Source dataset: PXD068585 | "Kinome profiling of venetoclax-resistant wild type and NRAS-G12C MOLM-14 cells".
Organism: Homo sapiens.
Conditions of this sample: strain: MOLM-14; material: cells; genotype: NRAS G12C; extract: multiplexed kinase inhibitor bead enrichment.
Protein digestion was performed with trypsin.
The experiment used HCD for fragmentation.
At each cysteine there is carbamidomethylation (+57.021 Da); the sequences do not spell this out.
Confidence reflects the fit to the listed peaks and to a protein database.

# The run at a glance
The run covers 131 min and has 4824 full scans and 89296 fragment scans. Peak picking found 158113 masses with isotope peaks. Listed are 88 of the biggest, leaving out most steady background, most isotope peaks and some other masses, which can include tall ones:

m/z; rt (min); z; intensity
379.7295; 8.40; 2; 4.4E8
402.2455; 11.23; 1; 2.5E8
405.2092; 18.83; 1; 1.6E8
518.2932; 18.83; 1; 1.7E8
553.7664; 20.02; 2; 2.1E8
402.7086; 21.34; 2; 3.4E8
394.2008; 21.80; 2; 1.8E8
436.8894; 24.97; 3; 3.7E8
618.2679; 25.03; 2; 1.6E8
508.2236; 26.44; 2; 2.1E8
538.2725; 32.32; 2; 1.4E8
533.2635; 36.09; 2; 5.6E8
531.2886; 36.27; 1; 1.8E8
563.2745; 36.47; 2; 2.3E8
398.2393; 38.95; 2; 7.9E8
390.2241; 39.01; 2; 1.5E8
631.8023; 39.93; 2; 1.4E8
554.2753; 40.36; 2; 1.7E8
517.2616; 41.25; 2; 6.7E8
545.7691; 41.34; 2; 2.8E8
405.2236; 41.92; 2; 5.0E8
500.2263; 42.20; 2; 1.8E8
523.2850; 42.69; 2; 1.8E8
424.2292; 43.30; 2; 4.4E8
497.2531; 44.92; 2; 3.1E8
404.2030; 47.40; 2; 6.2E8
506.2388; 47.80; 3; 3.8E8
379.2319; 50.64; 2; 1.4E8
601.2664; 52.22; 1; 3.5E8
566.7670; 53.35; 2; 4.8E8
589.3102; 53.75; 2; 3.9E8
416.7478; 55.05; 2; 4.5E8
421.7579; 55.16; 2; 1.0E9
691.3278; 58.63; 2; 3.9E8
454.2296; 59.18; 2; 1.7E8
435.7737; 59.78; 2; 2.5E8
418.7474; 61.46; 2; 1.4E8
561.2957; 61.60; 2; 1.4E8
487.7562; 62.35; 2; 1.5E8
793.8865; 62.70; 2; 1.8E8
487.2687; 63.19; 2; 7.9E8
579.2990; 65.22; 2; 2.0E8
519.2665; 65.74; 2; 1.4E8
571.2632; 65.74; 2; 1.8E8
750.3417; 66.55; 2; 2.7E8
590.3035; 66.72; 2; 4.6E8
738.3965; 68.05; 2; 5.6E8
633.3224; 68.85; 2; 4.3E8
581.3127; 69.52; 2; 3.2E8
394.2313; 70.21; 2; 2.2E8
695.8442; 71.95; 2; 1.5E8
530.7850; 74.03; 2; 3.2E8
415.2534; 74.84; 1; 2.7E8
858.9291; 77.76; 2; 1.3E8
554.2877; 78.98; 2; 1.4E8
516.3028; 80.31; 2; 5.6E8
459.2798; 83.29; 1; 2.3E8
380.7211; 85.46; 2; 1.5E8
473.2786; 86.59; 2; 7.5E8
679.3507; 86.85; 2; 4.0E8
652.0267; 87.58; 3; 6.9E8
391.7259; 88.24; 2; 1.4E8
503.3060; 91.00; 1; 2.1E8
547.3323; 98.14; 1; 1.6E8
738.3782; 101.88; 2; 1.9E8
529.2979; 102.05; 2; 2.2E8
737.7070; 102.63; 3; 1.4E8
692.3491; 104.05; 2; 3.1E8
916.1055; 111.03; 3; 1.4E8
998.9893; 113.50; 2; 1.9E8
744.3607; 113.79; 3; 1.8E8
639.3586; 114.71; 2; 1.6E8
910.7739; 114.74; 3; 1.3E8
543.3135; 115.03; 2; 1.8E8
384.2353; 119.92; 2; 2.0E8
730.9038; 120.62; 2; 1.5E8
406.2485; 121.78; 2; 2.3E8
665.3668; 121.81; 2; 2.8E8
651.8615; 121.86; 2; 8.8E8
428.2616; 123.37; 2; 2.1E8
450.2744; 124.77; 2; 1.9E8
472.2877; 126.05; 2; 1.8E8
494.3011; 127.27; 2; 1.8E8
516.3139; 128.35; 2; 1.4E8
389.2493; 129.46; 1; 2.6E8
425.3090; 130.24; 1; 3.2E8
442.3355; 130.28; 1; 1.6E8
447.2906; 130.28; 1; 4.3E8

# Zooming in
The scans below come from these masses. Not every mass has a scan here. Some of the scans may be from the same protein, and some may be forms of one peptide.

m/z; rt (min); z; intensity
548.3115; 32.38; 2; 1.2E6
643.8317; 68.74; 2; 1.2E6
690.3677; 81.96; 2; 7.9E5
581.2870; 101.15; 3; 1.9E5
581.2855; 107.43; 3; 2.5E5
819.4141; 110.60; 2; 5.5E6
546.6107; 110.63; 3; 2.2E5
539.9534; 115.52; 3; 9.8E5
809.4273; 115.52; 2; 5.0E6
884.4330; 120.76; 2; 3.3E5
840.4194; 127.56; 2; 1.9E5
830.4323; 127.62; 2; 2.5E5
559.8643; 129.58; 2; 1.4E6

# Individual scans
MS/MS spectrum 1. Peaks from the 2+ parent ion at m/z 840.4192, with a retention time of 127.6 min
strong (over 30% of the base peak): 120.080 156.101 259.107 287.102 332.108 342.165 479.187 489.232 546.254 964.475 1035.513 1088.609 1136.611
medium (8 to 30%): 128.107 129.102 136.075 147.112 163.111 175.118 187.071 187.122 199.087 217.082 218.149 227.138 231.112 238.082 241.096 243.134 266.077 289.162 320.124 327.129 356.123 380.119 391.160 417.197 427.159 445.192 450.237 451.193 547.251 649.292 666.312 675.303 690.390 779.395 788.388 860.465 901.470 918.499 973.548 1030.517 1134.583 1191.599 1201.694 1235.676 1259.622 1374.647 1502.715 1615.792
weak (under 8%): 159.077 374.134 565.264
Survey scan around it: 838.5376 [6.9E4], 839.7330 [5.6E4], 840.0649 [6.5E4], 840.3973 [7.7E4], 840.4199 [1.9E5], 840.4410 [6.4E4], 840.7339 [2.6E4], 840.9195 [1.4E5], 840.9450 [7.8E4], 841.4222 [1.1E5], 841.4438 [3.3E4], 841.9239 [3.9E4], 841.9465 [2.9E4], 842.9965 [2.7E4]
Best match: [Acetyl]-LADFGVAGQLTDTMAK, probability 90%
Source protein: Serine/threonine-protein kinase 4 (STK4, Q13043) (or a close relative)
Fragment matches:
| m/z | ion |
|---|---|
| 120.080 | immonium F |
| 128.107 | a1 |
| 129.102 | y1-H2O |
| 147.112 | y1 |
| 156.101 | b1 |
| 218.149 | y2 |
| 227.138 | b2 |
| 320.124 | internal DFG |
| 342.165 | b3 |
| 391.160 | internal ADFG |
| 450.237 | y4 |
| 489.232 | b4 |
| 546.254 | b5 |
| 547.251 | y5-H2O |
| 565.264 | y5 |
| 666.312 | y6 |
| 779.395 | y7 |
| 964.475 | y9 |
| 1035.513 | y10 |
| 1134.583 | y11 |
| 1191.599 | y12 |

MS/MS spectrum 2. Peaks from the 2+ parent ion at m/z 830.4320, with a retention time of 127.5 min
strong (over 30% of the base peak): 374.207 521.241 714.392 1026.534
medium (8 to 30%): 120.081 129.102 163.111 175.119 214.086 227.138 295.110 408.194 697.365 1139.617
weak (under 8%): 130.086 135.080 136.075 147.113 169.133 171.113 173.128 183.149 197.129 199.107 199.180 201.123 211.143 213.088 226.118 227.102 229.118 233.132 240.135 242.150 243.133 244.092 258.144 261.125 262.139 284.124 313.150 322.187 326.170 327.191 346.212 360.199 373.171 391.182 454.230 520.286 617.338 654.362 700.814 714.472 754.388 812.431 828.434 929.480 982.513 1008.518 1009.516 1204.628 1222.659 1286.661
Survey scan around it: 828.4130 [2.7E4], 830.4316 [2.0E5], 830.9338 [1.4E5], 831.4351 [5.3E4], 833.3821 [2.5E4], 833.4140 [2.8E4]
Best match: [Acetyl]-AIFM[Oxidation]IPTNPPPTFR, probability 90%
Source protein: Serine/threonine-protein kinase 4 (STK4, Q13043) (or a close relative)
Fragment matches:
| m/z | ion |
|---|---|
| 120.081 | immonium F |
| 171.113 | internal PT-CO |
| 175.119 | y1 |
| 183.149 | internal IP-CO |
| 199.107 | internal PT |
| 211.143 | internal IP |
| 227.138 | b2 |
| 233.132 | internal M[Oxidation]I-CO |
| 261.125 | internal M[Oxidation]I |
| 295.110 | internal FM[Oxidation] |
| 313.150 | internal PTN |
| 322.187 | y2 |
| 346.212 | a3 |
| 374.207 | b3 |
| 408.194 | internal IFM[Oxidation] |
| 520.286 | y4 |
| 521.241 | b4 |
| 617.338 | y5 |
| 697.365 | y6-NH3 |
| 714.392 | y6 |
| 828.434 | y7 |
| 929.480 | y8 |
| 1008.518 | y9-H2O |
| 1009.516 | y9-NH3 |
| 1026.534 | y9 |
| 1139.617 | y10 |
| 1222.659 | y11-CH4SO |
| 1286.661 | y11 |

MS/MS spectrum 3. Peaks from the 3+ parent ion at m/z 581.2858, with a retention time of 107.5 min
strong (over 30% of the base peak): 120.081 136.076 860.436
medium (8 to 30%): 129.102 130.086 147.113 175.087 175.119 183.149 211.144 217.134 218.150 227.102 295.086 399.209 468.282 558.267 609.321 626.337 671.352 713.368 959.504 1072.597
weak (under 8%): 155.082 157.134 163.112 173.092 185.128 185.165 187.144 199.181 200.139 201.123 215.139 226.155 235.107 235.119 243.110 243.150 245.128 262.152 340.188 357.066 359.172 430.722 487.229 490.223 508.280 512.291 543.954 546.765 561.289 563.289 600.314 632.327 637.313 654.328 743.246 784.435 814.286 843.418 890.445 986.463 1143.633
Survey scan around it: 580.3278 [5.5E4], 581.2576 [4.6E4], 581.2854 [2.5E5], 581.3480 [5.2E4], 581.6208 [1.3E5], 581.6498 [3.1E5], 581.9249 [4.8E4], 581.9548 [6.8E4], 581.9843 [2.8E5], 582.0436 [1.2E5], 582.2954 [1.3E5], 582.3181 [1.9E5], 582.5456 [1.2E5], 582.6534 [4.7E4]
Best match: KPELW[Oxidation]SDNFTDFVK, probability 35%
Source protein: Serine/threonine-protein kinase 4 (STK4, Q13043), if the peptide is right
Fragment matches:
| m/z | ion |
|---|---|
| 120.081 | immonium F |
| 129.102 | y1-H2O |
| 130.086 | y1-NH3 |
| 147.113 | y1 |
| 226.155 | b2 |
| 340.188 | internal PEL |
| 468.282 | b4 |
| 508.280 | y4 |
| 558.267 | b9-H2O(2+) |
| 609.321 | y5 |
| 986.463 | b8 |

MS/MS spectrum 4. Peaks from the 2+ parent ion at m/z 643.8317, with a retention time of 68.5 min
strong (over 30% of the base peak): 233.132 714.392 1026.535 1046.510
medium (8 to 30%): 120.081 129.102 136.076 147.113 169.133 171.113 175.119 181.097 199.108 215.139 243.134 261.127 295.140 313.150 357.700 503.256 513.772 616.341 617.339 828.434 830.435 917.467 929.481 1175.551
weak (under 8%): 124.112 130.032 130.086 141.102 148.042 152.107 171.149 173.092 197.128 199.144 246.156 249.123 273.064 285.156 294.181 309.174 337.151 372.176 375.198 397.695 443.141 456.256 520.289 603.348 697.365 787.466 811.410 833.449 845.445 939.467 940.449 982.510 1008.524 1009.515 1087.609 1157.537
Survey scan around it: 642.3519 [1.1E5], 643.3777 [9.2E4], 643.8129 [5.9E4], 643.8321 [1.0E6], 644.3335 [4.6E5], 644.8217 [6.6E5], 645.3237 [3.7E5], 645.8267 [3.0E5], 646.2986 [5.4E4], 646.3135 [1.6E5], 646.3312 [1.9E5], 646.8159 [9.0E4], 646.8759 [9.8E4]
Relative to scan 2, the neutral mass is about 373.20 Da lighter. Shared peaks include that scan's y1, y4, y5, y6, y7, y8 and y9.
Best match: M[Oxidation]IPTNPPPTFR, probability 99%
Source protein: Serine/threonine-protein kinase 4 (STK4, Q13043) (or a close relative)
Fragment matches:
| m/z | ion |
|---|---|
| 120.081 | immonium F |
| 171.113 | internal PT-CO |
| 175.119 | y1 |
| 181.097 | internal PT-H2O |
| 197.128 | b2-CH4SO |
| 199.108 | internal PT |
| 233.132 | a2 |
| 249.123 | internal TF |
| 261.127 | b2 |
| 294.181 | b3-CH4SO |
| 295.140 | internal PTN-H2O |
| 309.174 | y5(2+) |
| 313.150 | internal PTN |
| 357.700 | y6(2+) |
| 503.256 | y4-NH3 |
| 513.772 | y9(2+) |
| 520.289 | y4 |
| 617.339 | y5 |
| 697.365 | y6-NH3 |
| 714.392 | y6 |
| 811.410 | y7-NH3 |
| 828.434 | y7 |
| 929.481 | y8 |
| 1008.524 | y9-H2O |
| 1009.515 | y9-NH3 |
| 1026.535 | y9 |

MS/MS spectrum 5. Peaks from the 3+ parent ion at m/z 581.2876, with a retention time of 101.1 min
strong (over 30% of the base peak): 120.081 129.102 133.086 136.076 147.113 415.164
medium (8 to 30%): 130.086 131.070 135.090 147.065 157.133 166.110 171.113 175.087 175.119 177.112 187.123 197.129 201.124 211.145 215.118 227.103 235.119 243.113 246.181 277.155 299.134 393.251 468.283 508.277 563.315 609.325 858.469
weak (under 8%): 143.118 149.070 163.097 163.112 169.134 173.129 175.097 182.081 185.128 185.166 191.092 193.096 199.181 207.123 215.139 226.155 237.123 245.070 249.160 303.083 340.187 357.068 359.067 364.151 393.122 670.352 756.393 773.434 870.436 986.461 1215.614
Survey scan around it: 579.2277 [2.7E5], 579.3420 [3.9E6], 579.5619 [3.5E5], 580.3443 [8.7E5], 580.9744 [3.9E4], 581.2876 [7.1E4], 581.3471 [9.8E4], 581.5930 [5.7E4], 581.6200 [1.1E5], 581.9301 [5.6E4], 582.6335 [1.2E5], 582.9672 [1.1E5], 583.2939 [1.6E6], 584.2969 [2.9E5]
Best match: KPELW[Oxidation]SDNFTDFVK, probability 90%
Source protein: Serine/threonine-protein kinase 4 (STK4, Q13043)
Fragment matches:
| m/z | ion |
|---|---|
| 120.081 | immonium F |
| 129.102 | y1-H2O |
| 130.086 | y1-NH3 |
| 147.113 | y1 |
| 197.129 | y3(2+) |
| 226.155 | b2 |
| 246.181 | y2 |
| 340.187 | internal PEL |
| 364.151 | internal FTD |
| 393.251 | y3 |
| 468.283 | b4 |
| 508.277 | y4 |
| 609.325 | y5 |
| 670.352 | b5 |
| 756.393 | y6 |
| 870.436 | y7 |
| 986.461 | b8 |

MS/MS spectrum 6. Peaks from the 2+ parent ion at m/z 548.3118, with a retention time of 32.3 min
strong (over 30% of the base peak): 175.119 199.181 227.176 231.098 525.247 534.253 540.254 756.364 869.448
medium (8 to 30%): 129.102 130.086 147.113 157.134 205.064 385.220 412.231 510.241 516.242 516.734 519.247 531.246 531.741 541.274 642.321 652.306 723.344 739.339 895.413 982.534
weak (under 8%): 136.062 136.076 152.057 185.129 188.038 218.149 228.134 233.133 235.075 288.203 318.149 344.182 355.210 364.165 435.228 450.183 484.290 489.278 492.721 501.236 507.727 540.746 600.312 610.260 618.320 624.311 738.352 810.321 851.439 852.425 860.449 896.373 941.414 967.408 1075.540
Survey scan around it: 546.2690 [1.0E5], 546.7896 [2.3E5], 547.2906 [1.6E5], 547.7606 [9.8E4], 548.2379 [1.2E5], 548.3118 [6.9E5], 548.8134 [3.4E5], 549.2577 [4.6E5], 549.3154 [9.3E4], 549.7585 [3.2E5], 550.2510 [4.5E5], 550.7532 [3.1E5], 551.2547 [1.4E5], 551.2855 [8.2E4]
Best match: ILLNTEGHAK, probability 99%
Source protein: Serine/threonine-protein kinase 4 (STK4, Q13043) (or a close relative)
Fragment matches:
| m/z | ion |
|---|---|
| 129.102 | y1-H2O |
| 130.086 | y1-NH3 |
| 147.113 | y1 |
| 199.181 | a2 |
| 218.149 | y2 |
| 227.176 | b2 |
| 228.134 | internal LN |
| 231.098 | internal TE |
| 355.210 | y3 |
| 412.231 | y4 |
| 435.228 | y8(2+) |
| 541.274 | y5 |
| 624.311 | y6-H2O |
| 642.321 | y6 |
| 738.352 | y7-H2O |
| 739.339 | y7-NH3 |
| 756.364 | y7 |
| 851.439 | y8-H2O |
| 852.425 | y8-NH3 |
| 869.448 | y8 |
| 982.534 | y9 |

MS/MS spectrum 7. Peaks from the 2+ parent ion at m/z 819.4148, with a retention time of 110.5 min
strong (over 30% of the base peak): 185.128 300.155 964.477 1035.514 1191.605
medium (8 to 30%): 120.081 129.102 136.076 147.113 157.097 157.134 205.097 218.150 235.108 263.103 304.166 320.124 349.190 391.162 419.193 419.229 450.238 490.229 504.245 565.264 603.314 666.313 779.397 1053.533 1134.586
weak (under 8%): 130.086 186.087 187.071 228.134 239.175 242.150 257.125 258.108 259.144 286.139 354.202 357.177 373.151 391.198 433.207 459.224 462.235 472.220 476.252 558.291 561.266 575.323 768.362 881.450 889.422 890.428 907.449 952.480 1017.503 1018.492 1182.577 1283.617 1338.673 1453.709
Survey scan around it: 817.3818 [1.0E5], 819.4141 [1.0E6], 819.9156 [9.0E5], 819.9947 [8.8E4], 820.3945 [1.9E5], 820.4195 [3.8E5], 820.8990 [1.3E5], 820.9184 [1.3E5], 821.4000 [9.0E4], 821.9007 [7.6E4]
Against scan 1, this peptide measures about 42.01 Da lighter. Recurring here: scan 1's y4, y5, y6, y7, y9, y10, y11 and y12. Moved by the same mass: scan 1's b2 to 185.128, b3 to 300.155, b5 to 504.245.
Best match: LADFGVAGQLTDTMAK, probability 99%
Source protein: Serine/threonine-protein kinase 4 (STK4, Q13043) (or a close relative)
Fragment matches:
| m/z | ion |
|---|---|
| 120.081 | immonium F |
| 129.102 | y1-H2O |
| 130.086 | y1-NH3 |
| 147.113 | y1 |
| 157.097 | internal GV |
| 157.134 | a2 |
| 185.128 | b2 |
| 186.087 | internal GQ |
| 187.071 | internal AD |
| 205.097 | internal FG |
| 218.150 | y2 |
| 228.134 | internal GVA |
| 235.108 | internal DF-CO |
| 242.150 | internal QL |
| 257.125 | internal AGQ |
| 263.103 | internal DF |
| 300.155 | b3 |
| 304.166 | internal FGV |
| 320.124 | internal DFG |
| 349.190 | y3 |
| 391.162 | internal ADFG |
| 419.193 | internal DFGV |
| 433.207 | y4-NH3 |
| 450.238 | y4 |
| 476.252 | a5 |
| 504.245 | b5 |
| 565.264 | y5 |
| 603.314 | b6 |
| 666.313 | y6 |
| 779.397 | y7 |
| 890.428 | y8-NH3 |
| 907.449 | y8 |
| 964.477 | y9 |
| 1017.503 | y10-H2O |
| 1018.492 | y10-NH3 |
| 1035.514 | y10 |
| 1134.586 | y11 |
| 1191.605 | y12 |
| 1338.673 | y13 |
| 1453.709 | y14 |

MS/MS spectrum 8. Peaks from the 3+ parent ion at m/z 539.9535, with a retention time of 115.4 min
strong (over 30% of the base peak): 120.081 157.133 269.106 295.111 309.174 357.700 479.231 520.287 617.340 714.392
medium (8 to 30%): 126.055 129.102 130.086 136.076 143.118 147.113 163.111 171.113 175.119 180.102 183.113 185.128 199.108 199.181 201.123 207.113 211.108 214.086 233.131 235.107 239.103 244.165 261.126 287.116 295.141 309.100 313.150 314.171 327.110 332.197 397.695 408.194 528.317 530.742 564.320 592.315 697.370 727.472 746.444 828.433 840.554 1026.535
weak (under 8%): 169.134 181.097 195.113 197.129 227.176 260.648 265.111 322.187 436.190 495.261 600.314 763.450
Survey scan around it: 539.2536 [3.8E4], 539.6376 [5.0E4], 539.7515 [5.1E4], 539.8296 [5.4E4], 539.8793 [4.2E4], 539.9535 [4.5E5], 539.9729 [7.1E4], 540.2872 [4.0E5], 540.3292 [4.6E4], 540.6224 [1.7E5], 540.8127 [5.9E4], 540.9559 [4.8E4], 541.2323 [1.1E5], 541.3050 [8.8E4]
Relative to scan 2, this peptide measures about 42.01 Da lighter. The peaks in common include that scan's y1, y2, y4, y5, y6, y7 and y9. Moved by the same mass: that scan's b2 to 185.128, b3 to 332.197, b4 to 479.231.
Best match: AIFM[Oxidation]IPTNPPPTFR, probability 99%
Source protein: Serine/threonine-protein kinase 4 (STK4, Q13043) (or a close relative)
Fragment matches:
| m/z | ion |
|---|---|
| 120.081 | immonium F |
| 157.133 | a2 |
| 171.113 | internal PT-CO |
| 175.119 | y1 |
| 181.097 | internal PT-H2O |
| 185.128 | b2 |
| 195.113 | internal PP |
| 199.108 | internal PT |
| 233.131 | internal M[Oxidation]I-CO |
| 260.648 | y4(2+) |
| 261.126 | internal M[Oxidation]I |
| 295.111 | internal FM[Oxidation] |
| 295.141 | internal PTN-H2O |
| 309.174 | y5(2+) |
| 313.150 | internal PTN |
| 322.187 | y2 |
| 332.197 | b3 |
| 357.700 | y6(2+) |
| 408.194 | internal IFM[Oxidation] |
| 479.231 | b4 |
| 520.287 | y4 |
| 528.317 | b5-CH4SO |
| 564.320 | a5 |
| 592.315 | b5 |
| 600.314 | y5-NH3 |
| 617.340 | y5 |
| 697.370 | y6-NH3 |
| 714.392 | y6 |
| 828.433 | y7 |
| 1026.535 | y9 |

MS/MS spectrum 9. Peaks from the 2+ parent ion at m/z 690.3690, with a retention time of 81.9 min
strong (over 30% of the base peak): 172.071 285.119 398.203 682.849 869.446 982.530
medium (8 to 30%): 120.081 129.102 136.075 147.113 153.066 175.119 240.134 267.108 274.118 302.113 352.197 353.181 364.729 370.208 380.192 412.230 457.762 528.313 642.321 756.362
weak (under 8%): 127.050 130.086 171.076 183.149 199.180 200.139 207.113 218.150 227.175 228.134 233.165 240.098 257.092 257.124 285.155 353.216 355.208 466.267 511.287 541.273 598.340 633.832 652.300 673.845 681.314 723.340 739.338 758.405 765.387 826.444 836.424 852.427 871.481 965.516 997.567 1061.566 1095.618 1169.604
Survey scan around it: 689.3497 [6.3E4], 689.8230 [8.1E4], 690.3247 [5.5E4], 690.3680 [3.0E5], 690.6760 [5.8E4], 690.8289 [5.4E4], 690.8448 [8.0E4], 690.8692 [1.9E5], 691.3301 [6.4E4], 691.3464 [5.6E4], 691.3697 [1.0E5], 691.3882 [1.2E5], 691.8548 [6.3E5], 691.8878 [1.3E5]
Compared with scan 6, the neutral mass is about 284.11 Da heavier. Shared peaks include scan 6's y2, y3, y4, y5, y6, y7, y8 and y9. Shifted by that mass: scan 6's b2 to 511.287 (b5 here).
Best match: [Acetyl]-AGNILLNTEGHAK, probability 85%
Source protein: Serine/threonine-protein kinase 4 (STK4, Q13043) (or a close relative)
Fragment matches:
| m/z | ion |
|---|---|
| 129.102 | y1-H2O |
| 130.086 | y1-NH3 |
| 147.113 | y1 |
| 153.066 | b2-H2O |
| 171.076 | b2 |
| 172.071 | internal GN |
| 199.180 | internal IL-CO |
| 200.139 | y2-H2O |
| 218.150 | y2 |
| 227.175 | internal IL |
| 228.134 | internal NI |
| 257.124 | a3 |
| 267.108 | b3-H2O |
| 285.119 | b3 |
| 285.155 | internal GNI |
| 355.208 | y3 |
| 370.208 | a4 |
| 380.192 | b4-H2O |
| 398.203 | b4 |
| 412.230 | y4 |
| 511.287 | b5 |
| 541.273 | y5 |
| 642.321 | y6 |
| 739.338 | y7-NH3 |
| 756.362 | y7 |
| 852.427 | y8-NH3 |
| 869.446 | y8 |
| 982.530 | y9 |
| 1095.618 | y10 |

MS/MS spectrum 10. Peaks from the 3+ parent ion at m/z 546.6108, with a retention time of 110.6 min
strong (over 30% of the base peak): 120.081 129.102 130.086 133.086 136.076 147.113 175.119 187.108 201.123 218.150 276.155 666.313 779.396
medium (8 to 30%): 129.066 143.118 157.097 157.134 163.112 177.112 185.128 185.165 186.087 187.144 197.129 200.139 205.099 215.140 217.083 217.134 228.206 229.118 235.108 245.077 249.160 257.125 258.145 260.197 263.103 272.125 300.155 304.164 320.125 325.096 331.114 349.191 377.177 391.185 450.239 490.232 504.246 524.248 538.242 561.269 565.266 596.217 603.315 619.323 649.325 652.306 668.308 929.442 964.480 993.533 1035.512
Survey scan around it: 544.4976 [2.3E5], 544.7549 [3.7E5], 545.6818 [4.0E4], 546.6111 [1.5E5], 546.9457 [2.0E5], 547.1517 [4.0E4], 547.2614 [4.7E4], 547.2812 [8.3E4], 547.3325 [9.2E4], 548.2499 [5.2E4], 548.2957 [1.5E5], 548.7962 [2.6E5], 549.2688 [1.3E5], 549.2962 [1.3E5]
Same neutral mass as scan 7, at another charge and at about the same time. Shared peaks include that scan's y2, y3, y4, y5, y6, y7, y9 and y10.
Best match: LADFGVAGQLTDTMAK, probability 99%
Source protein: Serine/threonine-protein kinase 4 (STK4, Q13043) (or a close relative)
Fragment matches:
| m/z | ion |
|---|---|
| 120.081 | immonium F |
| 129.102 | y1-H2O |
| 130.086 | y1-NH3 |
| 147.113 | y1 |
| 157.134 | a2 |
| 185.128 | b2 |
| 200.139 | y2-H2O |
| 201.123 | y2-NH3 |
| 218.150 | y2 |
| 257.125 | internal AGQ |
| 300.155 | b3 |
| 304.164 | internal FGV |
| 320.125 | internal DFG |
| 349.191 | y3 |
| 450.239 | y4 |
| 504.246 | b5 |
| 565.266 | y5 |
| 603.315 | b6 |
| 666.313 | y6 |
| 779.396 | y7 |
| 964.480 | y9 |
| 1035.512 | y10 |

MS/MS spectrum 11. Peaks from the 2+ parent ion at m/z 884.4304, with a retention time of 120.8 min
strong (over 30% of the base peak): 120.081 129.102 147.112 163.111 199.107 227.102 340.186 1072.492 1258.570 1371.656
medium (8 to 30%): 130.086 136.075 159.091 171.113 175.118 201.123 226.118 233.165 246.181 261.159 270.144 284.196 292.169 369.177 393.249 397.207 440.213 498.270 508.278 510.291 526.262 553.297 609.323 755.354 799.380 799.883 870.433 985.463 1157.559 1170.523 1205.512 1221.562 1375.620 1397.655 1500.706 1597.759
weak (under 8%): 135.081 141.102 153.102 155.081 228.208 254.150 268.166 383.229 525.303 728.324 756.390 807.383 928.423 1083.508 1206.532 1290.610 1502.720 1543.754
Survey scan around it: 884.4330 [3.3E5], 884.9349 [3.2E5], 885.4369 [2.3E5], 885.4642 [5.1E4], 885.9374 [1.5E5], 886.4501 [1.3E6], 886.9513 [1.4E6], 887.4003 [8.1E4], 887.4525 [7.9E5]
Relative to scan 5, this peptide measures about 26.01 Da heavier. The peaks in common include that scan's y1, y2, y3, y4, y5, y6 and y7.
Best match: [Acetyl]-KPELWSDNFTDFVK, probability 90%
Source protein: Serine/threonine-protein kinase 4 (STK4, Q13043)
Fragment matches:
| m/z | ion |
|---|---|
| 120.081 | immonium F |
| 129.102 | y1-H2O |
| 130.086 | y1-NH3 |
| 147.112 | y1 |
| 159.091 | immonium W |
| 171.113 | b1 |
| 246.181 | y2 |
| 268.166 | b2 |
| 340.186 | internal PEL |
| 393.249 | y3 |
| 397.207 | b3 |
| 508.278 | y4 |
| 510.291 | b4 |
| 526.262 | internal PELW |
| 609.323 | y5 |
| 728.324 | internal PELWSD |
| 756.390 | y6 |
| 799.380 | y13(2+) |
| 799.883 | y13(2+) 13C |
| 870.433 | y7 |
| 985.463 | y8 |
| 1072.492 | y9 |
| 1258.570 | y10 |
| 1371.656 | y11 |
| 1375.620 | b11 |
| 1500.706 | y12 |
| 1597.759 | y13 |

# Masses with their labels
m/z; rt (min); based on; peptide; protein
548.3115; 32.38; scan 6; ILLNTEGHAK; STK4 (or a close relative)
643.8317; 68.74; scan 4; M[Oxidation]IPTNPPPTFR; STK4 (or a close relative)
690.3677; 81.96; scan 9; [Acetyl]-AGNILLNTEGHAK; STK4 (or a close relative)
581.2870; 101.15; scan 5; KPELW[Oxidation]SDNFTDFVK; STK4
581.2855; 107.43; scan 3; KPELW[Oxidation]SDNFTDFVK (only a guess); STK4, if the peptide is right
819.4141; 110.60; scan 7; LADFGVAGQLTDTMAK; STK4 (or a close relative)
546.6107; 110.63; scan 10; LADFGVAGQLTDTMAK; STK4 (or a close relative)
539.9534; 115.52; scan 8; AIFM[Oxidation]IPTNPPPTFR; STK4 (or a close relative)
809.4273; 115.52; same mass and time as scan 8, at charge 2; AIFM[Oxidation]IPTNPPPTFR; STK4 (or a close relative)
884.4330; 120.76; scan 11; [Acetyl]-KPELWSDNFTDFVK; STK4
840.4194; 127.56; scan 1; [Acetyl]-LADFGVAGQLTDTMAK; STK4 (or a close relative)
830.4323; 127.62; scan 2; [Acetyl]-AIFM[Oxidation]IPTNPPPTFR; STK4 (or a close relative)
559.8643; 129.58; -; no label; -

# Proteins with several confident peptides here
- Scans 1, 2, 4, 5, 6, 7, 8, 9, 10 and 11: 6 peptides of Serine/threonine-protein kinase 4 (STK4, Q13043). These scans cover residues 152-180 and 232-259 of its 487 residues. 5 of the peptides could also come from a close relative. Scan 3 may belong here too.